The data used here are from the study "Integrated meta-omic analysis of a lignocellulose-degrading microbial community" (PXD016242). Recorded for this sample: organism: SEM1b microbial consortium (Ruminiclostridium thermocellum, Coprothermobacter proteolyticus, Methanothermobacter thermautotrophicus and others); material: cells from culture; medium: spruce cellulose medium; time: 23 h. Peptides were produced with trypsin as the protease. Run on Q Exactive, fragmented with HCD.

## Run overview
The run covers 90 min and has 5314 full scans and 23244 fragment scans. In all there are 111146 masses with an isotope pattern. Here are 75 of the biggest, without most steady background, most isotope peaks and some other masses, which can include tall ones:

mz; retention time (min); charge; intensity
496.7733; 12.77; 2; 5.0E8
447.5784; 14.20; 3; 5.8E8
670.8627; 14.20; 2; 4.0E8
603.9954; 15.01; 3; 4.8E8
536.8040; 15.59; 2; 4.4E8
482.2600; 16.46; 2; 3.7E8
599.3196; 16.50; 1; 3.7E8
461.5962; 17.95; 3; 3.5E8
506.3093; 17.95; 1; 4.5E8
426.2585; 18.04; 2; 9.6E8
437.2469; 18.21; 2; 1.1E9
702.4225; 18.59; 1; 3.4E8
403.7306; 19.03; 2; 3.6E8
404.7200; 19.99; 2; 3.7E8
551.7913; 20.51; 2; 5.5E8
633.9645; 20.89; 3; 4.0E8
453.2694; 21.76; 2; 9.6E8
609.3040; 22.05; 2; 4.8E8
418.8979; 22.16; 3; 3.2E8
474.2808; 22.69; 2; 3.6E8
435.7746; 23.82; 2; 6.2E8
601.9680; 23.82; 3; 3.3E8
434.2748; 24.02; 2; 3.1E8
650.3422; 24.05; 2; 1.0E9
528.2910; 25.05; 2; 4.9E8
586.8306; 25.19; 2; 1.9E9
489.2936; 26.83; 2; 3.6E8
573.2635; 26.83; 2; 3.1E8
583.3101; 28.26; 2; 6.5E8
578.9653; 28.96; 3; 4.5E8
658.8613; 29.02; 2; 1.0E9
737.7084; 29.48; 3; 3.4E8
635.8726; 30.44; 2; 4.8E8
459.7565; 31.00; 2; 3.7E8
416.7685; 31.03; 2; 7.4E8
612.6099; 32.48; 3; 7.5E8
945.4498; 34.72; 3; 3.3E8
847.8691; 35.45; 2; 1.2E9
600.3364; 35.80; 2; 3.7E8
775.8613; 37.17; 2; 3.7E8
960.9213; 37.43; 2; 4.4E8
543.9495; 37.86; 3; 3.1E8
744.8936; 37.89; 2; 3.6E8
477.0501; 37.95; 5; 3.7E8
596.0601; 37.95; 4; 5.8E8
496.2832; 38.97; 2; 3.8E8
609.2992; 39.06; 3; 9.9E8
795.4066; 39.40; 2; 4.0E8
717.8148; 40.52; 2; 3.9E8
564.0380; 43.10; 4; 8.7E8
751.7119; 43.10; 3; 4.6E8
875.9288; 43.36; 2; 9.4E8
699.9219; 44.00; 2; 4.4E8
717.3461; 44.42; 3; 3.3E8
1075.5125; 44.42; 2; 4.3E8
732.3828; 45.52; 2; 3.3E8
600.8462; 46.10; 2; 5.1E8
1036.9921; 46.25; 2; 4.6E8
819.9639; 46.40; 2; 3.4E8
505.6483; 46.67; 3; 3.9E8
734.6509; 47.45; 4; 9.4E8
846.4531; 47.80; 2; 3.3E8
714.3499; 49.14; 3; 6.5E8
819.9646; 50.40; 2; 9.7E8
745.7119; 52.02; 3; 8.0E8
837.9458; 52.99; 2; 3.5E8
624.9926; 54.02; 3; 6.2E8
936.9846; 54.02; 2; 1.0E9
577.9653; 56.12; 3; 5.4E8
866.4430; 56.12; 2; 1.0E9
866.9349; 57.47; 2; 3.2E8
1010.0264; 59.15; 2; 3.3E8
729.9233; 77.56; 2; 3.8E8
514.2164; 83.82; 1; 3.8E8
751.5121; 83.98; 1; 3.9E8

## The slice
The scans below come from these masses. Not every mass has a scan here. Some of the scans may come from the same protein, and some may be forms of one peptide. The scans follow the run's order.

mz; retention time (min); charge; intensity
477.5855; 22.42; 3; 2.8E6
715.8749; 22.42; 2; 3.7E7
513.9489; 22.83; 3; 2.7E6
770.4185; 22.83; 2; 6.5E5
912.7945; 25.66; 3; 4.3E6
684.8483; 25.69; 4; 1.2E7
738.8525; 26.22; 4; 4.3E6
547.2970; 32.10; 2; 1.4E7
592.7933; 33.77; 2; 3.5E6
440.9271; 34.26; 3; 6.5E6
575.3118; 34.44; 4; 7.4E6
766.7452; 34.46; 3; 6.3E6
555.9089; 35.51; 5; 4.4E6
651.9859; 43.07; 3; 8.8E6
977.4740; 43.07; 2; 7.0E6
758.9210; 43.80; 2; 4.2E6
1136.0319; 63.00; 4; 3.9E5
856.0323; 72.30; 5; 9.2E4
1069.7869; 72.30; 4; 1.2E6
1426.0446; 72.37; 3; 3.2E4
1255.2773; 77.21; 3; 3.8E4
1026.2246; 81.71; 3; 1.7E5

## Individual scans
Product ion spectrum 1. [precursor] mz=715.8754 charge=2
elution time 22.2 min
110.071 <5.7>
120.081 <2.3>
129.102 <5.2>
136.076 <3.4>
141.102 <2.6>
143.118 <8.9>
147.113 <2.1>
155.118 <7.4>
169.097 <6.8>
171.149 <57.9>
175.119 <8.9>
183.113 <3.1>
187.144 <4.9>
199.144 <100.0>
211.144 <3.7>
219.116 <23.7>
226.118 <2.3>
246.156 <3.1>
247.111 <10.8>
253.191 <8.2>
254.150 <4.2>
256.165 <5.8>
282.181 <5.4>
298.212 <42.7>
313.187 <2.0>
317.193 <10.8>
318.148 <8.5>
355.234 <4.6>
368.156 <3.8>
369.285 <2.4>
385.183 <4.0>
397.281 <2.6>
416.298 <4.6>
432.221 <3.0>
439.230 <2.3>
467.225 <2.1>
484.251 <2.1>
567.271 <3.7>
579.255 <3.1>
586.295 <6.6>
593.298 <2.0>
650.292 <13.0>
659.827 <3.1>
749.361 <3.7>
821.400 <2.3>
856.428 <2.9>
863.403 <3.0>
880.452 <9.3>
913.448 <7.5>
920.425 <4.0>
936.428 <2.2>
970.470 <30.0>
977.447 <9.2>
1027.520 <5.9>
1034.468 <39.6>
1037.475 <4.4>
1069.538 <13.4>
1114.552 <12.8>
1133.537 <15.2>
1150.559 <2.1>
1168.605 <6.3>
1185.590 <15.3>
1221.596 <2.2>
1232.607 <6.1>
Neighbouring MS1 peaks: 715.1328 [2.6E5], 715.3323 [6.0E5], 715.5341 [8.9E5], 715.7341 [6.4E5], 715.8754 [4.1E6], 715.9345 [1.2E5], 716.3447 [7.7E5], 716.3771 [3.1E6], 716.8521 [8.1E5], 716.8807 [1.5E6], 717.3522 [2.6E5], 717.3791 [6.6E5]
Peak identities:
y(1) +R 175.12
y(2) +A 246.16
y(3) +A 317.19
y(4) +D 432.22
y(5) +M[+15.9949] 579.26
y(6) +A 650.29
y(7) +V 749.36
y(8) +N 863.40
y(9) +G 920.43
y(10) +G 977.45
y(11) +G 1034.47
y(12) +V 1133.54
y(12)²⁺ 567.27
y(13) +V 1232.61
b(2) +VV 199.14
b(3) +V 298.21
b(4) +V 397.28
b(12) 1114.55
b(13) +A 1185.59
y(6)-CH4SO 586.30
y(9)-CH4SO 856.43
y(10)-CH4SO 913.45
y(11)-CH4SO 970.47
y(12)-CH4SO 1069.54
y(13)-CH4SO 1168.61
a(2) 171.15
a(4) 369.29
internal VVG 256.17
internal VVGG 313.19
internal VAM[+15.9949] 318.15
internal VVVG 355.23
ID: VVVVGGGNVAM[+15.9949]DAAR, 99%

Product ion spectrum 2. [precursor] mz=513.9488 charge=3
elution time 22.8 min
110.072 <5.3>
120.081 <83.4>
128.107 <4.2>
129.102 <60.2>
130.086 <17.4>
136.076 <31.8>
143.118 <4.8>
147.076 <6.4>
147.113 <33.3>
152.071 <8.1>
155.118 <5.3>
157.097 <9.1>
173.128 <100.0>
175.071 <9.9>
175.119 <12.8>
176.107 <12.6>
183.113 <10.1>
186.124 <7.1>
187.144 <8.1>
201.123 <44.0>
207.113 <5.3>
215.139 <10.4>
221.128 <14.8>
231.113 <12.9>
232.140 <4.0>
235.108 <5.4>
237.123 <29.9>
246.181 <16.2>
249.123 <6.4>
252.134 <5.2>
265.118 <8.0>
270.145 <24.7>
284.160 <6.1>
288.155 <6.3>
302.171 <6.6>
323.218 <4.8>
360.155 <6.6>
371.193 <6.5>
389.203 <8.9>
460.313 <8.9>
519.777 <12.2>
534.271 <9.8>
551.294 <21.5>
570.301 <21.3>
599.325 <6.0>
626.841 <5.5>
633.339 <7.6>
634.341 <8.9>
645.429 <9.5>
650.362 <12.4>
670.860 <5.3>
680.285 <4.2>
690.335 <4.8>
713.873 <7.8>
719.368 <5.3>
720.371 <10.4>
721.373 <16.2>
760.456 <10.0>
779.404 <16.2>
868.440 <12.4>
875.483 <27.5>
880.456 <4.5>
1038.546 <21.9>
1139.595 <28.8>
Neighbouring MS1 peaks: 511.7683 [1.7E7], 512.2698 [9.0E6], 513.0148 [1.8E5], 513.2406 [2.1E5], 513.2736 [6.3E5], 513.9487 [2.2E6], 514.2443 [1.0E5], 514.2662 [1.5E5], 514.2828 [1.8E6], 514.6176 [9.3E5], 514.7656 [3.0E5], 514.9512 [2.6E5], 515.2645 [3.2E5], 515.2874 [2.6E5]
Peak identities:
y(1) +K 147.11
y(2) +V 246.18
y(4) +TI 460.31
y(6) +GK 645.43
y(6)²⁺ 323.22
y(7) +D 760.46
y(8) +D 875.48
y(9) +Y 1038.55
y(9)²⁺ 519.78
y(10) +T 1139.60
y(10)²⁺ 570.30
y(11)²⁺ +I 626.84
y(13)²⁺ +SS 713.87
b(2) +IS 201.12
b(3) +S 288.16
y(1)-H2O 129.10
y(1)-NH3 130.09
b(2)-H2O 183.11
b(3)-H2O 270.15
a(2) 173.13
internal SS-CO 147.08
internal SS 175.07
internal GK 186.12
internal IT-CO 187.14
internal IT 215.14
internal TY-CO 237.12
internal TY 265.12
internal SIT-H2O 284.16
internal SIT 302.17
internal SSIT 389.20
imm Y 136.08
ID: ISSITYDDGKTIVK, 99%

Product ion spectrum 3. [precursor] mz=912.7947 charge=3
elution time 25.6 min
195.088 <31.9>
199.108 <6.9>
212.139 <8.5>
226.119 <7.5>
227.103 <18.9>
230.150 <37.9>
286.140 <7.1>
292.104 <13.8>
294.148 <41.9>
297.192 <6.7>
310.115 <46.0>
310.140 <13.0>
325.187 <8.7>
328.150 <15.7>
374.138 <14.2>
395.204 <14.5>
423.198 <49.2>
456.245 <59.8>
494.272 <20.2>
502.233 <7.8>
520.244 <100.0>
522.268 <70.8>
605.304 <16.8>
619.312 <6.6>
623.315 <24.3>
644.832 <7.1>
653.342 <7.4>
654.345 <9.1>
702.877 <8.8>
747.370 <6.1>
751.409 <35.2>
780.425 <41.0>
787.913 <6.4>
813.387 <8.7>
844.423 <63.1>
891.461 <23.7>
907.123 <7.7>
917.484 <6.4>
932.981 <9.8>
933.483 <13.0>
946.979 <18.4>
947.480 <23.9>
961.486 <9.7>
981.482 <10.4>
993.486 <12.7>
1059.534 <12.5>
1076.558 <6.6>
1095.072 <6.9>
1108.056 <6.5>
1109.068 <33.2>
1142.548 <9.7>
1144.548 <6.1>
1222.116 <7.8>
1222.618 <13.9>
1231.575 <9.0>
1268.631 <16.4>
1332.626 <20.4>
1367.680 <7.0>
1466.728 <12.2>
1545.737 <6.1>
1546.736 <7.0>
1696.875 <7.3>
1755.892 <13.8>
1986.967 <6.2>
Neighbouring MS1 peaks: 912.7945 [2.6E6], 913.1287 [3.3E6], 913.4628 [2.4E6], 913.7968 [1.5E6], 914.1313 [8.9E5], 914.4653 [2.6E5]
Peak identities:
y(2) +M[+15.9949]K 294.15
y(4) +PE 520.24
y(5) +V 619.31
y(7) +GA 747.37
y(8) +P 844.42
y(9) +H 981.48
y(10) +Y 1144.55
y(11) +S 1231.58
y(12) +T 1332.63
y(14) +NV 1545.74
y(18)²⁺ 993.49
y(20)²⁺ +TK 1108.06
b(2) +HG 195.09
b(3) +D 310.12
b(4) +L 423.20
b(5) +V 522.27
b(6) +T 623.32
b(7) +K 751.41
b(12)²⁺ 653.34
b(13)²⁺ +V 702.88
b(16) +TSY 1755.89
b(17)²⁺ +H 946.98
b(20)²⁺ +PGA 1059.53
b(21)²⁺ +V 1109.07
b(23)²⁺ +PE 1222.12
y(2)-CH4SO 230.15
y(4)-CH4SO 456.25
y(4)-H2O 502.23
y(8)-CH4SO 780.43
y(9)-CH4SO 917.48
y(12)-CH4SO 1268.63
y(18)-CH4SO²⁺ 961.49
b(3)-H2O 292.10
b(6)-H2O 605.30
b(12)-NH3²⁺ 644.83
b(15)-H2O²⁺ 787.91
a(4) 395.20
a(5) 494.27
parent-CH4SO³⁺ 891.46
parent-NH3³⁺ 907.12
internal PE-CO 199.11
internal PGA 226.12
internal PE 227.10
internal GDL 286.14
internal PET-H2O 310.14
internal PGAV 325.19
internal PET 328.15
internal PEM[+15.9949] 374.14
internal PETLNV 654.35
b(17)²⁺ iso1 947.48
b(23)²⁺ iso1 1222.62
y(14) iso1 1546.74
ID: HGDLVTKPETLNVTSYHPGAVPEM[+15.9949]K, 99%

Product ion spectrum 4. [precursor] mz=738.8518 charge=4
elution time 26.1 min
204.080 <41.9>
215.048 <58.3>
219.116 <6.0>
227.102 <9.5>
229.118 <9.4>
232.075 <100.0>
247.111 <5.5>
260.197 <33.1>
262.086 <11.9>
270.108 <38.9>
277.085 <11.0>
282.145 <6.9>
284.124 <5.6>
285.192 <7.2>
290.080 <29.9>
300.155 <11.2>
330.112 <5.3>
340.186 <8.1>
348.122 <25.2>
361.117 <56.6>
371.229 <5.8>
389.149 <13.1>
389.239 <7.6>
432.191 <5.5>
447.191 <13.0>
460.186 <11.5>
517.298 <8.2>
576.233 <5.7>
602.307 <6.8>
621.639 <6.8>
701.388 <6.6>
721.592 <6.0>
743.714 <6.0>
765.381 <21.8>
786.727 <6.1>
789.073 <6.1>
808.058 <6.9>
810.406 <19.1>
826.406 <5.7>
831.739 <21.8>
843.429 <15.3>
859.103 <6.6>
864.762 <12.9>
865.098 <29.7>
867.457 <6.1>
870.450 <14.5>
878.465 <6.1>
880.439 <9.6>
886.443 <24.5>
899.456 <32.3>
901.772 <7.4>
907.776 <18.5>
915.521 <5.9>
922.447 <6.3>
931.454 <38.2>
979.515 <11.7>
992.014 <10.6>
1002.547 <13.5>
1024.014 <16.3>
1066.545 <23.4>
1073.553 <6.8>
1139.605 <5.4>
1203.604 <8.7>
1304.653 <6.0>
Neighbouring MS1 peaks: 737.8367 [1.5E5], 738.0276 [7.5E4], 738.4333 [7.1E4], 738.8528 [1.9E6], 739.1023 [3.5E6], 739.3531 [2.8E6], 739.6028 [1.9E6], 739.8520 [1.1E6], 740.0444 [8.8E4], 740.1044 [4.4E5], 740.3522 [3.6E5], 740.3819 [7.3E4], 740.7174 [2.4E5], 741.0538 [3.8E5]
Peak identities:
y(2) +LK 260.20
y(3) +E 389.24
y(5) +GA 517.30
y(7) +TM[+15.9949] 765.38
y(8) +I 878.47
y(9) +T 979.52
y(10) +S 1066.55
y(11) +H 1203.60
y(11)²⁺ 602.31
y(12) +T 1304.65
y(15)²⁺ +IAM 810.41
y(22)³⁺ 808.06
y(23)³⁺ +A 831.74
y(24)³⁺ +V 864.76
y(25)³⁺ +E 907.78
b(2) +AC[+57.0215] 232.08
b(3) +E 361.12
b(4) +V 460.19
y(3)-H2O 371.23
y(7)-CH4SO 701.39
y(10)-CH4SO 1002.55
y(11)-CH4SO 1139.61
a(2) 204.08
a(4) 432.19
internal PE 227.10
internal EV 229.12
internal C[+57.0215]E-CO 262.09
internal EVA-H2O 282.15
internal VGK 285.19
internal C[+57.0215]E 290.08
internal EVA 300.16
internal PEI 340.19
internal C[+57.0215]EV 389.15
y(24)³⁺ iso1 865.10
ID: AC[+57.0215]EVAEM[+31.9898]VGKPEIAMTHSTITM[+15.9949]GAELK, 50%; AC[+57.0215]EVAEMVGKPEIAM[+31.9898]THSTITM[+15.9949]GAELK, 30%; anything else, 20%
Too few site-determining ions to place the modification firmly.

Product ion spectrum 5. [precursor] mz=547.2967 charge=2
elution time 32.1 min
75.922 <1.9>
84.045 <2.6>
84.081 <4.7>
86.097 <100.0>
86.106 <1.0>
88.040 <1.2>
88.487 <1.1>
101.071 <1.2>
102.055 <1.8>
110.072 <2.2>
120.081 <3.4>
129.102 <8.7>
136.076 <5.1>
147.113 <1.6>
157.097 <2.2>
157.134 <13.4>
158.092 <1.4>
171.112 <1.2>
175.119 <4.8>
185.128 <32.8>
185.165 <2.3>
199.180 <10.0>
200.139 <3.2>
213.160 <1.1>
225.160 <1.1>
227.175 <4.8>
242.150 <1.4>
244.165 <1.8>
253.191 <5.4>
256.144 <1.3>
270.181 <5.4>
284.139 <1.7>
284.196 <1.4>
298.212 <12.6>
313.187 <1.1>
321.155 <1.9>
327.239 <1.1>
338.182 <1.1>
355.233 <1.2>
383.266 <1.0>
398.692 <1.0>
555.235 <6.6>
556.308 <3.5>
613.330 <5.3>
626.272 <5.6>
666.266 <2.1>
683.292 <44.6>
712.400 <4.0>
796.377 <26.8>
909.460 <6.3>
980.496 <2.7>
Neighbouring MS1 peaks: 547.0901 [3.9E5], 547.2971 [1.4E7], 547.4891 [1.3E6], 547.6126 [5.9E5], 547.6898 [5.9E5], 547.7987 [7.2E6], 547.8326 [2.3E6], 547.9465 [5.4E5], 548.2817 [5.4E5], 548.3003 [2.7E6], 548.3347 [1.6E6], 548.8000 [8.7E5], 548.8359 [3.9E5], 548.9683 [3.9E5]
Peak identities:
y(1) +R 175.12
y(2) +Y 338.18
y(4) +GC[+57.0215] 555.24
y(5) +A 626.27
y(6) +G 683.29
y(7) +L 796.38
y(7)²⁺ 398.69
y(8) +I 909.46
y(9) +A 980.50
b(2) +LA 185.13
b(3) +I 298.21
y(1)-NH3 158.09
y(2)-NH3 321.16
y(6)-NH3 666.27
a(2) 157.13
internal LG 171.11
internal IL-CO 199.18
internal IL 227.18
internal LGA 242.15
internal ILG 284.20
internal AILG 355.23
imm L/I 86.10
imm Y 136.08
ID: LAILGAGC[+57.0215]YR, 99%

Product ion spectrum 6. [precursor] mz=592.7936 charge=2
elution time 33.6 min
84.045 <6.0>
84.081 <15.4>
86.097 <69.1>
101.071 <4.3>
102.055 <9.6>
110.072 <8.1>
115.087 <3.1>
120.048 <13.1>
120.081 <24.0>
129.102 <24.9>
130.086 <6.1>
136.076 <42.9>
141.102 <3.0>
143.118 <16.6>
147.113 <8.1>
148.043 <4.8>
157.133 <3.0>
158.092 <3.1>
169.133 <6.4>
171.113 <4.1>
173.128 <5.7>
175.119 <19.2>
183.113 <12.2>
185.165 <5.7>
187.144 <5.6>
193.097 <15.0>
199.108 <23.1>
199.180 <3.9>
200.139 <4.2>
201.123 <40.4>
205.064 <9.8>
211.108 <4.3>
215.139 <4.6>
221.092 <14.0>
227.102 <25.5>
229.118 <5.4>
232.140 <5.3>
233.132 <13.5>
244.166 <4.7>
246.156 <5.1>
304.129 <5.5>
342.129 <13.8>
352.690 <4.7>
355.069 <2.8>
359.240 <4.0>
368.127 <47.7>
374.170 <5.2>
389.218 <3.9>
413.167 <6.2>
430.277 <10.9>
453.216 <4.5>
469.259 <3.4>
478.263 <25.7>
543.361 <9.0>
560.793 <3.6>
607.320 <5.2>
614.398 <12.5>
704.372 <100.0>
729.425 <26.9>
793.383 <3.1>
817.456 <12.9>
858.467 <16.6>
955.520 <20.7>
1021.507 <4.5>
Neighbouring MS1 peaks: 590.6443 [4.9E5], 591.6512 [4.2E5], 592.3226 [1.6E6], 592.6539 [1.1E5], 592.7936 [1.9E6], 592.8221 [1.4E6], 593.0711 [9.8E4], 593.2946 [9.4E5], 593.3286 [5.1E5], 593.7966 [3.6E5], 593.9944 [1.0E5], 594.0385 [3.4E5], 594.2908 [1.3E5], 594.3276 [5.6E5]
Peak identities:
y(1) +R 175.12
y(2) +G 232.14
y(5) +EFV 607.32
y(6) +P 704.37
y(6)²⁺ 352.69
y(7) +I 817.46
y(9) +GM[+15.9949] 1021.51
b(2) +YG 221.09
b(3) +M[+15.9949] 368.13
y(1)-NH3 158.09
b(3)-CH4SO 304.13
a(2) 193.10
parent-CH4SO²⁺ 560.79
internal PE-CO 199.11
internal GM[+15.9949] 205.06
internal PE 227.10
internal PEF 374.17
imm E-H2O 84.05
imm L/I 86.10
imm E 102.06
imm F 120.08
imm Y 136.08
ID: YGM[+15.9949]IPEFVGR, 99%

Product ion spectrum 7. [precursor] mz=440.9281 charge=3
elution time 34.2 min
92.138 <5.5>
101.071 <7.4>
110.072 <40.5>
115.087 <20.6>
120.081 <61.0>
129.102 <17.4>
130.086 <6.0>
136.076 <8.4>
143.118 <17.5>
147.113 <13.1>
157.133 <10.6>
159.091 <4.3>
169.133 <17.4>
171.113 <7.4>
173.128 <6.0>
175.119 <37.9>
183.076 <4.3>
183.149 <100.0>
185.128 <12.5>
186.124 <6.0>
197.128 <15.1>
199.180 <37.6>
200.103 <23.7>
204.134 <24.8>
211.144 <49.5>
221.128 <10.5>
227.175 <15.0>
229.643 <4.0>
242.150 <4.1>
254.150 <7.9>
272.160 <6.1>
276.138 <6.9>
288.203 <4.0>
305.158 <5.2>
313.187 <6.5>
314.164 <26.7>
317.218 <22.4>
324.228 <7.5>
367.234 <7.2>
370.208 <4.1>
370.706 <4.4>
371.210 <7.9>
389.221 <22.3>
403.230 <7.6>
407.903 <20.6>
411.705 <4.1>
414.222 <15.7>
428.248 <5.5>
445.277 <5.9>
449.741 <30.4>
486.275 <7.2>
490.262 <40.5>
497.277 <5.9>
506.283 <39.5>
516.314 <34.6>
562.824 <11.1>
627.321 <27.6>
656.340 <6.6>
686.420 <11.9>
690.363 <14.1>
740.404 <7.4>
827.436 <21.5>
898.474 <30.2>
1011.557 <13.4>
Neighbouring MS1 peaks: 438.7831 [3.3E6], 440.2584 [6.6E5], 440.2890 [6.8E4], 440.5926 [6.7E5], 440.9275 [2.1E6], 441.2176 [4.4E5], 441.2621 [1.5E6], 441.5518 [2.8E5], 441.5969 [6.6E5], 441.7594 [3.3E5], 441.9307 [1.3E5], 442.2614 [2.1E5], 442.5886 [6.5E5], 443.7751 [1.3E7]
Peak identities:
y(1) +R 175.12
y(3) +LD 403.23
y(4) +S 490.26
y(5) +H 627.32
y(5)²⁺ 314.16
y(6) +L 740.40
y(6)²⁺ 370.71
y(7) +S 827.44
y(7)²⁺ 414.22
y(8) +A 898.47
y(8)²⁺ 449.74
y(9) +I 1011.56
y(9)²⁺ 506.28
y(10)²⁺ +I 562.82
y(11)³⁺ +P 407.90
b(2) +VP 197.13
b(10)²⁺ 516.31
y(5)-H2O²⁺ 305.16
y(9)-H2O²⁺ 497.28
a(2) 169.13
internal IAS-H2O 254.15
internal IAS 272.16
internal PII 324.23
imm H 110.07
ID: VPIIASLHSLDR, 99%
Likely also present: M[+15.9949]KLPFGIAQIGK/3 at m/z 440.26, with y(1) 147.11, y(2) 204.13, b(2) 276.14, y(3) 317.22, b(3) 389.22, y(4) 445.28, b(4) 486.28, y(7) 686.42, b(6) 690.36

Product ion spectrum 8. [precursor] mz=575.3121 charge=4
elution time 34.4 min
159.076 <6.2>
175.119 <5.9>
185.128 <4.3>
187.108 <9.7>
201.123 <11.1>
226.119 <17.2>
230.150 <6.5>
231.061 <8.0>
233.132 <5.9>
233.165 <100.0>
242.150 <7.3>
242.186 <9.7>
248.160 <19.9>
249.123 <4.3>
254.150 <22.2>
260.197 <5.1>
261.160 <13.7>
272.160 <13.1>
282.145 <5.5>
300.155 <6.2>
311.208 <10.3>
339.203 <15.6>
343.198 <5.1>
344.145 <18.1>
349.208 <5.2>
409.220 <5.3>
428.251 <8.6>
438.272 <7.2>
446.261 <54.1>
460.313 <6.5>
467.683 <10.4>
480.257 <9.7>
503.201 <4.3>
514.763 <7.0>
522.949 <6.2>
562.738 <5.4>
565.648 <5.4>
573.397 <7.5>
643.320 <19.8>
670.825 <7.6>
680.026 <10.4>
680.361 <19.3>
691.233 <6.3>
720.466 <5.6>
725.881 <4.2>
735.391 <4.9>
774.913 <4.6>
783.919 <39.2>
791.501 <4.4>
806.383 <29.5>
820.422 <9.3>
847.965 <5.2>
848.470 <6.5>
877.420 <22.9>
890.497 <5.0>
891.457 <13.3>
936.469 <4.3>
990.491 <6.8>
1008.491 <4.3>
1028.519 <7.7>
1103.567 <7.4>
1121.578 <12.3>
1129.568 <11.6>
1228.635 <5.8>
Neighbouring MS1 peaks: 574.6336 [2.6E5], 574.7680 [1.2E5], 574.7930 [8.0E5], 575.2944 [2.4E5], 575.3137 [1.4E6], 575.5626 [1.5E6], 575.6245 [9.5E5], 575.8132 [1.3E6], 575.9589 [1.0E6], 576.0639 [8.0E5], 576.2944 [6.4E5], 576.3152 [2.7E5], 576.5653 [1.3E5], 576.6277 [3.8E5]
Peak identities:
y(2) +TK 248.16
y(3) +T 349.21
y(4) +P 446.26
y(7) +C[+57.0215]TI 820.42
y(8) +A 891.46
y(9) +H 1028.52
y(9)²⁺ 514.76
y(10) +T 1129.57
y(11) +V 1228.64
y(14)²⁺ +GAI 735.39
y(15)²⁺ +P 783.92
y(15)³⁺ 522.95
y(16)²⁺ +K 847.97
y(16)³⁺ 565.65
y(19)³⁺ +DDI 680.03
b(2) +FI 261.16
y(2)-H2O 230.15
y(4)-H2O 428.25
y(15)-H2O²⁺ 774.91
a(2) 233.17
internal AI 185.13
internal VT 201.12
internal PGA 226.12
internal DD 231.06
internal GAI 242.15
internal IK 242.19
internal PTT-H2O 282.15
internal PTT 300.16
internal PGAI 339.20
internal IDD 344.15
internal VTHA 409.22
internal PGAIV 438.27
y(19)³⁺ iso1 680.36
y(16)²⁺ iso1 848.47
ID: FIDDIKPGAIVTHAC[+57.0215]TIPTTK, 99%

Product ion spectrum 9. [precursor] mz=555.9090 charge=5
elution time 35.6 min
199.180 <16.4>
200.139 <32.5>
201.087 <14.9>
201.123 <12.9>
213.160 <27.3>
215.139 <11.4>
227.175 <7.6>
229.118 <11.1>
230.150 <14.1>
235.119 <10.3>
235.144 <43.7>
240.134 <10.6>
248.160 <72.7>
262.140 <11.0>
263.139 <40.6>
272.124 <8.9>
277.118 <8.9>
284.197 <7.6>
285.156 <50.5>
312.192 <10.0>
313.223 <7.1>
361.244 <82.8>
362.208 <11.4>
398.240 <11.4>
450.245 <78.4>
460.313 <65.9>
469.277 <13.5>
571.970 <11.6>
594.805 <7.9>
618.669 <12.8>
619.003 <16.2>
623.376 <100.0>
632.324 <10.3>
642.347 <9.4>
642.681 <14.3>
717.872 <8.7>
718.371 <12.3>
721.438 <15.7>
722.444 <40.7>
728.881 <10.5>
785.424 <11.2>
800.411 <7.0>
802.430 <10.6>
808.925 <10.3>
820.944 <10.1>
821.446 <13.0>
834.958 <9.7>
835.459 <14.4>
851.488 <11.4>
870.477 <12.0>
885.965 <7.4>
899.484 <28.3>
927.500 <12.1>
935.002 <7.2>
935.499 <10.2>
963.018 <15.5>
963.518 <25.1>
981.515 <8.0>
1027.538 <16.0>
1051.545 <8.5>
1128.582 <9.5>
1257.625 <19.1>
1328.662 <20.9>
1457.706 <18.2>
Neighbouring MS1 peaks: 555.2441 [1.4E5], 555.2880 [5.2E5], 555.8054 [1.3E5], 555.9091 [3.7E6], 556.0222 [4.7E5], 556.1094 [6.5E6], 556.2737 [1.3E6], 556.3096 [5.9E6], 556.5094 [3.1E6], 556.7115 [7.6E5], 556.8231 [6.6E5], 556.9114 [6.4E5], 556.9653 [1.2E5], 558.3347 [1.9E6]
Peak identities: none made
ID: no peptide assigned

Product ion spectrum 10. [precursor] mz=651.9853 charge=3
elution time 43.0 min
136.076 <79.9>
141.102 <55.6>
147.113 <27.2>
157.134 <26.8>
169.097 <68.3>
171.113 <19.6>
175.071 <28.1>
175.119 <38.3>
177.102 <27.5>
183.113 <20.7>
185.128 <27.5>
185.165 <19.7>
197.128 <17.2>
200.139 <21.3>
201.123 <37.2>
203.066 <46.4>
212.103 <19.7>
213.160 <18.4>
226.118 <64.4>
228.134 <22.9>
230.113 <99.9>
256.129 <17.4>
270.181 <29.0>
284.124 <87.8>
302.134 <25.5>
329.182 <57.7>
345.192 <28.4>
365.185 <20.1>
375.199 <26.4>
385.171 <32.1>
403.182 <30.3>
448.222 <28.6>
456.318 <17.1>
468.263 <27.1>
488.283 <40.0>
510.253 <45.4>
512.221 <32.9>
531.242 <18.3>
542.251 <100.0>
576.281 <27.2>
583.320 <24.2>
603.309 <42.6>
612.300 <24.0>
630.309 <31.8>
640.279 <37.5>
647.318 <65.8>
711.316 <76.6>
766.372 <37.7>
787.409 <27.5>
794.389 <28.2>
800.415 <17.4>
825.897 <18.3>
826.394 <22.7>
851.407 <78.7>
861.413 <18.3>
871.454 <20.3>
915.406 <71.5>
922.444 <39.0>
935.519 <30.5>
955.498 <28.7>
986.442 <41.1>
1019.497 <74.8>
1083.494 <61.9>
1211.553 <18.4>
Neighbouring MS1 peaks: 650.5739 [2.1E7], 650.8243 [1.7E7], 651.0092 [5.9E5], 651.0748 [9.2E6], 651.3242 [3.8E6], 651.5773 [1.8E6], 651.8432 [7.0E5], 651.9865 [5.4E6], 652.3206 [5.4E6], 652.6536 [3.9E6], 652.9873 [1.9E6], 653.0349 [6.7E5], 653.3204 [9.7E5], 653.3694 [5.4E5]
Peak identities:
y(1) +K 147.11
y(3) +M[+15.9949]A 365.19
y(4) +M[+15.9949] 512.22
y(5) +Q 640.28
y(6) +A 711.32
y(8) +GF 915.41
y(9) +A 986.44
y(10) +P 1083.49
y(10)²⁺ 542.25
y(12) +GA 1211.55
b(2) +DS 203.07
b(3) +V 302.13
b(4) +T 403.18
b(5) +Q 531.24
b(6) +V 630.31
b(8) +LG 800.42
b(9) +A 871.45
y(2)-H2O 200.14
y(2)-NH3 201.12
y(4)-CH4SO 448.22
y(5)-CH4SO 576.28
y(6)-CH4SO 647.32
y(7)-CH4SO 794.39
y(8)-CH4SO 851.41
y(9)-CH4SO 922.44
y(10)-CH4SO 1019.50
y(10)-CH4SO²⁺ 510.25
b(3)-H2O 284.12
b(4)-H2O 385.17
b(6)-H2O 612.30
a(2) 175.07
internal GAP 226.12
internal VLG 270.18
internal VTQ 329.18
ID: DSVTQVLGAPAGFAQM[+15.9949]M[+15.9949]AK, 99%

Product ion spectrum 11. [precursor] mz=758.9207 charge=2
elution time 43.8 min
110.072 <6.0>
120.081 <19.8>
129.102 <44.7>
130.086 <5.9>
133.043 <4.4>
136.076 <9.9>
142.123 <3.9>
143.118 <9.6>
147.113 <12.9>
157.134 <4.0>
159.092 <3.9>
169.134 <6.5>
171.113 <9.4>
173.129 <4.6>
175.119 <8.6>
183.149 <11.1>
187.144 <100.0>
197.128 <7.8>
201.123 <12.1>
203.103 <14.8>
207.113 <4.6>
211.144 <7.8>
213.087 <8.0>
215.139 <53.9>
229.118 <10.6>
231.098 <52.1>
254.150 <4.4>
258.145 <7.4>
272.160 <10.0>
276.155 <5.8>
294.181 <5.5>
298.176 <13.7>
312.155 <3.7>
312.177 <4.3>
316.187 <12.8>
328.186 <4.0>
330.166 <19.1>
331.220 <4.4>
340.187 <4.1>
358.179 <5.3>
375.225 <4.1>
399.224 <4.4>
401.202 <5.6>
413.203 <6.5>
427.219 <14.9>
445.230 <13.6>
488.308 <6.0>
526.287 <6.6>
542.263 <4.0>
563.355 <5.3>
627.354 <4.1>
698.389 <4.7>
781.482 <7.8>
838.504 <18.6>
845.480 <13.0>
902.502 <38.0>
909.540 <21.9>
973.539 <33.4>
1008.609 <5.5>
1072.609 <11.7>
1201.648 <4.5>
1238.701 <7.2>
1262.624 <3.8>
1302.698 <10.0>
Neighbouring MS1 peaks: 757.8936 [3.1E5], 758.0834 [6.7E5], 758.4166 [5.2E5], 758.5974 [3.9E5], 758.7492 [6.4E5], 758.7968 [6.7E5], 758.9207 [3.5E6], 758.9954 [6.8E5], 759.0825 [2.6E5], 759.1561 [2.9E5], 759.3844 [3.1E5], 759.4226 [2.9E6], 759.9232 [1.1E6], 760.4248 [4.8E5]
Peak identities: none made
ID: none found

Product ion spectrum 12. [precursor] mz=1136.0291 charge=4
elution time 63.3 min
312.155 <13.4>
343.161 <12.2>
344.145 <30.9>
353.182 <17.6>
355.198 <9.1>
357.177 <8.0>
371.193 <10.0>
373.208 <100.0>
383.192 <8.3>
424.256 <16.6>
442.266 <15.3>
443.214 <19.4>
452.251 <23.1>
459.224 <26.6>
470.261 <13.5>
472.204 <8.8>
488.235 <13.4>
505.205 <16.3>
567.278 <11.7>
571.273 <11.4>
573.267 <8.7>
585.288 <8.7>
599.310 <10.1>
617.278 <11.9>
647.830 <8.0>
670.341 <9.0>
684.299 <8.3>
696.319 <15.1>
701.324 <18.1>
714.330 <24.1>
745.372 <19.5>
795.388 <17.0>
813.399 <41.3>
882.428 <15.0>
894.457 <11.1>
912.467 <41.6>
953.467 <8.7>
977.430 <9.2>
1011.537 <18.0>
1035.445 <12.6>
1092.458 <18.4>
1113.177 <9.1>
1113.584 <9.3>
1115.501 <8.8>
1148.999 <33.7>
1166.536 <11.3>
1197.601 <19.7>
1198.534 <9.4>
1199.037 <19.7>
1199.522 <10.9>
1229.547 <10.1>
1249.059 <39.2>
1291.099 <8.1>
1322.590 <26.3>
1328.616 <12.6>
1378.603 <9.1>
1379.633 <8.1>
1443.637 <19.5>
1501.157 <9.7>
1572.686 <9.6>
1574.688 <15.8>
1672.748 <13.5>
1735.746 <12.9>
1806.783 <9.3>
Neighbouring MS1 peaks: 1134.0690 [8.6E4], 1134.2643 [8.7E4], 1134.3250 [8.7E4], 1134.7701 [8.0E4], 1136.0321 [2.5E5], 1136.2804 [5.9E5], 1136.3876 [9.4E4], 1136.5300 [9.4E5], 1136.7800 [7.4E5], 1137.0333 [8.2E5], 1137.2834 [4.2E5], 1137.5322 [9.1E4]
Peak identities:
y(3) +PEK 373.21
y(4) +D 488.24
y(5) +E 617.28
y(6) +K 745.37
y(7) +H 882.43
y(8) +A 953.47
y(10) +M[+15.9949]E 1229.55
y(11) +V 1328.62
y(12) +D 1443.64
y(13) +E 1572.69
y(14) +Y 1735.75
y(15) +A 1806.78
y(16)²⁺ +F 977.43
y(18)²⁺ +DD 1092.46
y(19)²⁺ +I 1149.00
y(20)²⁺ +V 1198.53
y(21)²⁺ +T 1249.06
y(22)²⁺ +F 1322.59
y(25)²⁺ +DNQ 1501.16
y(26)²⁺ +F 1574.69
y(28)²⁺ +PV 1672.75
y(28)³⁺ 1115.50
b(4) 371.19
b(5) +V 470.26
b(6) +D 585.29
b(7) +E 714.33
b(8) +V 813.40
b(9) +V 912.47
b(10) +V 1011.54
b(12) +AD 1197.60
y(3)-H2O 355.20
y(20)-CH4SO²⁺ 1166.54
b(4)-H2O 353.18
b(5)-H2O 452.25
b(6)-H2O 567.28
b(7)-H2O 696.32
b(8)-H2O 795.39
b(9)-H2O 894.46
a(5) 442.27
internal DPV 312.16
internal AGVD 343.16
internal VDE 344.15
internal VADP 383.19
internal VDEV 443.21
internal DPVF 459.22
internal FDNQ 505.21
internal PVFDN 573.27
internal PVFDNQ 701.32
y(20)²⁺ iso1 1199.04
ID: ELAGVDEVVVADPVFDNQFTVIDDFAYEDVM[+15.9949]EAHKEDPEK, 99%

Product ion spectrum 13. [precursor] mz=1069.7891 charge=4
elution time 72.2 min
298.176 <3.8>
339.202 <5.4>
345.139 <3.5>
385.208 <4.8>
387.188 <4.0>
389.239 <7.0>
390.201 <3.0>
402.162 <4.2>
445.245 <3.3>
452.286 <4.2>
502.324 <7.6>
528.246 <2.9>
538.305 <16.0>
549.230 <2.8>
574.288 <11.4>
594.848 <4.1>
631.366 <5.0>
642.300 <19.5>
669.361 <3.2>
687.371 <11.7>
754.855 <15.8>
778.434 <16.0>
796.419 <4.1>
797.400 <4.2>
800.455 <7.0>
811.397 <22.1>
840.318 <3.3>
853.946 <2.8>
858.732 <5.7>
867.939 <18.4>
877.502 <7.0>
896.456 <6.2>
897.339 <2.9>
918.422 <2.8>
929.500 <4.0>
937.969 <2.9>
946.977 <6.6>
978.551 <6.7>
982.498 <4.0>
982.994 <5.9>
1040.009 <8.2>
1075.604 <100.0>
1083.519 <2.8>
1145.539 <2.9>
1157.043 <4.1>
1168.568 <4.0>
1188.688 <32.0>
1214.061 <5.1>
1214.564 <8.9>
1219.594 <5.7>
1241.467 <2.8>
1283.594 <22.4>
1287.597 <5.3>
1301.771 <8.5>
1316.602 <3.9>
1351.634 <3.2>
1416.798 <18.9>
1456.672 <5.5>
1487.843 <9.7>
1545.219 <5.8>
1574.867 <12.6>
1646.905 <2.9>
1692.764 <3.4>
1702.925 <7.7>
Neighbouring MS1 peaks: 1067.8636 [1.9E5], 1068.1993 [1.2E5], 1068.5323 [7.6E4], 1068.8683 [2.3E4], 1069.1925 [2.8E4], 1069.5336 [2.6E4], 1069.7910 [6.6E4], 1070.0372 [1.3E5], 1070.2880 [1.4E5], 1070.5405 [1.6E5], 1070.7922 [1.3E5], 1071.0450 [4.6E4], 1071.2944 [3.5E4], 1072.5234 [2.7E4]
Peak identities:
y(3) +LEK 389.24
y(4) +I 502.32
y(5) +E 631.37
y(6) +F 778.43
y(7) +V 877.50
y(8) +T 978.55
y(9) +P 1075.60
y(9)²⁺ 538.31
y(10) +L 1188.69
y(10)²⁺ 594.85
y(11) +I 1301.77
y(12) +D 1416.80
y(13) +A 1487.84
y(14) +S 1574.87
y(16) +GA 1702.93
b(4) 385.21
b(8) 918.42
b(9)²⁺ +H 528.25
b(10) +L 1168.57
b(11) +D 1283.59
b(11)²⁺ 642.30
b(14)²⁺ +PGA 754.86
b(15)²⁺ +L 811.40
b(16)²⁺ +L 867.94
b(17)²⁺ +G 896.46
b(18)²⁺ +T 946.98
b(19)²⁺ +A 982.50
b(20)²⁺ +D 1040.01
b(21)²⁺ +S 1083.52
b(22)²⁺ +M[+15.9949] 1157.04
b(23)²⁺ +N 1214.06
b(24)²⁺ +F 1287.60
b(24)³⁺ 858.73
b(26)²⁺ +GA 1351.63
b(11)-CH4SO 1219.59
b(18)-H2O²⁺ 937.97
internal PTV 298.18
internal PGAL 339.20
internal GTAD 345.14
internal SADI 387.19
internal FEI 390.20
internal PTVF 445.25
internal PGALL 452.29
internal PTVFE 574.29
internal PTVFEI 687.37
b(19)²⁺ iso1 982.99
b(23)²⁺ iso1 1214.56
ID: VGIDKM[+15.9949]EEHLDPGALLGTADSM[+15.9949]NFGASADILPTVFEILEK, 99%

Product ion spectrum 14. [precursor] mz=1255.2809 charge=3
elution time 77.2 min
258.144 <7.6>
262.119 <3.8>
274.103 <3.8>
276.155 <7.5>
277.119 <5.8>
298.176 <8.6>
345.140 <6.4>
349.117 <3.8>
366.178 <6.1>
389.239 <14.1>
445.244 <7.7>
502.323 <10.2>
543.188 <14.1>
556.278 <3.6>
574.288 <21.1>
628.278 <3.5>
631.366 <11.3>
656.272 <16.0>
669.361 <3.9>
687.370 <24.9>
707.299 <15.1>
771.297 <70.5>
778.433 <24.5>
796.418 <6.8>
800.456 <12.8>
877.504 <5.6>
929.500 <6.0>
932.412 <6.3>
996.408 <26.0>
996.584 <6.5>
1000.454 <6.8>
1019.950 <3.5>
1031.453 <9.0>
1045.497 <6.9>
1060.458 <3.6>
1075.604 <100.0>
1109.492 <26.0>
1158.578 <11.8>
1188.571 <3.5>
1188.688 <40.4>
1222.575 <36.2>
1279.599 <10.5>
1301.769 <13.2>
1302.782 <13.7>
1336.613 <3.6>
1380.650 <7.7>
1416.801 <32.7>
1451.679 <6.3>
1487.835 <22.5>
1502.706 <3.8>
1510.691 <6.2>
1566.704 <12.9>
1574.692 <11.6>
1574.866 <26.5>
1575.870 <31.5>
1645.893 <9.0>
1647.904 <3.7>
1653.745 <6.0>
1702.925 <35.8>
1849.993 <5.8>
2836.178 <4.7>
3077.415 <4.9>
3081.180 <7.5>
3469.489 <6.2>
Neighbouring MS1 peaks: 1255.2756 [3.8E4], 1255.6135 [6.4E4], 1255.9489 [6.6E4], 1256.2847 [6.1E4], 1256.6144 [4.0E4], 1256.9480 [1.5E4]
Against scan 13, the neutral mass is about 512.31 Da lighter. The peaks in common include that scan's y(7), y(9), y(10), y(11), y(12), y(13), y(14) and y(16). Shifted by that mass, divided by the ion's charge: scan 13's b(10) to 656.27 (b(5) here), b(11) to 771.30 (b(6) here), b(24)²⁺ to 1031.45 (b(19)²⁺ here).
Peak identities:
y(2) +EK 276.16
y(3) +L 389.24
y(4) +I 502.32
y(5) +E 631.37
y(6) +F 778.43
y(7) +V 877.50
y(9) +PT 1075.60
y(10) +L 1188.69
y(11) +I 1301.77
y(12) +D 1416.80
y(13) +A 1487.84
y(14) +S 1574.87
y(15) +A 1645.89
y(16) +G 1702.93
y(17) +F 1849.99
b(4) 543.19
b(5) +L 656.27
b(6) +D 771.30
b(9) +PGA 996.41
b(10) +L 1109.49
b(11) +L 1222.58
b(12) +G 1279.60
b(13) +T 1380.65
b(14) +A 1451.68
b(15) +D 1566.70
b(16) +S 1653.75
b(19)²⁺ +M[+15.9949]NF 1031.45
y(2)-H2O 258.14
b(6)-CH4SO 707.30
b(9)-CH4SO 932.41
b(10)-CH4SO 1045.50
b(11)-CH4SO 1158.58
b(15)-CH4SO 1502.71
a(5) 628.28
internal NF 262.12
internal ADS 274.10
internal FE 277.12
internal PTV 298.18
internal GTAD 345.14
internal SM[+15.9949]N 349.12
internal HLD 366.18
internal PTVF 445.24
internal PTVFE 574.29
internal PTVFEI 687.37
y(11) iso1 1302.78
y(14) iso1 1575.87
ID: M[+15.9949]EEHLDPGALLGTADSM[+15.9949]NFGASADILPTVFEILEK, 99%

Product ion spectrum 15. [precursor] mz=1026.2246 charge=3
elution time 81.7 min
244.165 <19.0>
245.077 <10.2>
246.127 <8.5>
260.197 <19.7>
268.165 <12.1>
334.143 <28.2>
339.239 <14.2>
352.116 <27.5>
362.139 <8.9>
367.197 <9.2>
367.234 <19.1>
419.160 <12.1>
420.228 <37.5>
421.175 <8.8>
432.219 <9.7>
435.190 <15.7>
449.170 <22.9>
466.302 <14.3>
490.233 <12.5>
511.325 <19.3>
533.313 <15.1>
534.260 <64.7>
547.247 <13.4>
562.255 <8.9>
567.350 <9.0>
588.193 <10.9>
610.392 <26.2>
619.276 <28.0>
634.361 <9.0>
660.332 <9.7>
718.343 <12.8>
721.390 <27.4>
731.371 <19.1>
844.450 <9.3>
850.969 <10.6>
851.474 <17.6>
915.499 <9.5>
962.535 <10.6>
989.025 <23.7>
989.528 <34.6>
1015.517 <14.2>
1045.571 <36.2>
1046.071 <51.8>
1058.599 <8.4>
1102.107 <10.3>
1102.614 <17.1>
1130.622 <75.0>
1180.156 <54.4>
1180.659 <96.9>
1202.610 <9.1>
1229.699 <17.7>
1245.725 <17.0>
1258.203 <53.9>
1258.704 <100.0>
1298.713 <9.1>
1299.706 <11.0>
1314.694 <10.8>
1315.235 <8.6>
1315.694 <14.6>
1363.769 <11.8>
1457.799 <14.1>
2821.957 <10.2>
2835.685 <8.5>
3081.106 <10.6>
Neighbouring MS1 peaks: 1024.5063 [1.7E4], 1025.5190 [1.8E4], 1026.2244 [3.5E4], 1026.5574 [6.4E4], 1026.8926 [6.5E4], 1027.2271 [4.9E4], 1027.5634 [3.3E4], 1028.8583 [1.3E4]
Peak identities: none made
ID: no confident match

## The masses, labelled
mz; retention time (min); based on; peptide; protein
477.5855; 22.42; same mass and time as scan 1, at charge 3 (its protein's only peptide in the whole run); VVVVGGGNVAM[+15.9949]DAAR; NADH:ubiquinone oxidoreductase, NADH-binding (51 kD) subunit (I4BTU2) (rests on one peptide)
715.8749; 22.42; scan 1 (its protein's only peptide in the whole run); VVVVGGGNVAM[+15.9949]DAAR; NADH:ubiquinone oxidoreductase, NADH-binding (51 kD) subunit (I4BTU2) (rests on one peptide)
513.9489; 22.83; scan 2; ISSITYDDGKTIVK; Ig domain protein (A3DHX1)
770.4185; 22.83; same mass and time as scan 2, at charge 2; ISSITYDDGKTIVK; Ig domain protein (A3DHX1)
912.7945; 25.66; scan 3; HGDLVTKPETLNVTSYHPGAVPEM[+15.9949]K; hmd
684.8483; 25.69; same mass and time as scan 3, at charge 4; HGDLVTKPETLNVTSYHPGAVPEM[+15.9949]K; hmd
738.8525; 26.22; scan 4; AC[+57.0215]EVAEM[+31.9898]VGKPEIAMTHSTITM[+15.9949]GAELK (site uncertain); hmd
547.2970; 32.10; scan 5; LAILGAGC[+57.0215]YR; hmd
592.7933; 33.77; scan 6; YGM[+15.9949]IPEFVGR; clpX
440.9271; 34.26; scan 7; VPIIASLHSLDR; clpX
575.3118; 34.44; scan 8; FIDDIKPGAIVTHAC[+57.0215]TIPTTK; hmd
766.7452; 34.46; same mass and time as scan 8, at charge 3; FIDDIKPGAIVTHAC[+57.0215]TIPTTK; hmd
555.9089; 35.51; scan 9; unlabelled; -
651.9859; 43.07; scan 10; DSVTQVLGAPAGFAQM[+15.9949]M[+15.9949]AK; hmd
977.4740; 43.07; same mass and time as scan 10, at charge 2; DSVTQVLGAPAGFAQM[+15.9949]M[+15.9949]AK; hmd
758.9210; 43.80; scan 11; unlabelled; -
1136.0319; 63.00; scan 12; ELAGVDEVVVADPVFDNQFTVIDDFAYEDVM[+15.9949]EAHKEDPEK; a variant or close relative of hmd
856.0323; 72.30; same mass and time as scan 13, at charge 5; VGIDKM[+15.9949]EEHLDPGALLGTADSM[+15.9949]NFGASADILPTVFEILEK; hmd
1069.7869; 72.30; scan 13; VGIDKM[+15.9949]EEHLDPGALLGTADSM[+15.9949]NFGASADILPTVFEILEK; hmd
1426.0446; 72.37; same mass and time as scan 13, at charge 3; VGIDKM[+15.9949]EEHLDPGALLGTADSM[+15.9949]NFGASADILPTVFEILEK; hmd
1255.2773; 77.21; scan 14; M[+15.9949]EEHLDPGALLGTADSM[+15.9949]NFGASADILPTVFEILEK; hmd
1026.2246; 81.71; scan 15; unlabelled; -

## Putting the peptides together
- Scans 3, 4, 5, 8, 10, 12, 13 and 14: 8 peptides of 5,10-methenyltetrahydromethanopterin hydrogenase (hmd, O27211, Methanothermobacter thermautotrophicus) or of its close relatives.
- Scans 6 and 7: 2 peptides of ATP-dependent Clp protease ATP-binding subunit ClpX (clpX, L7VRN4, Thermoclostridium stercorarium). These scans cover residues 295-316 of its 433 residues.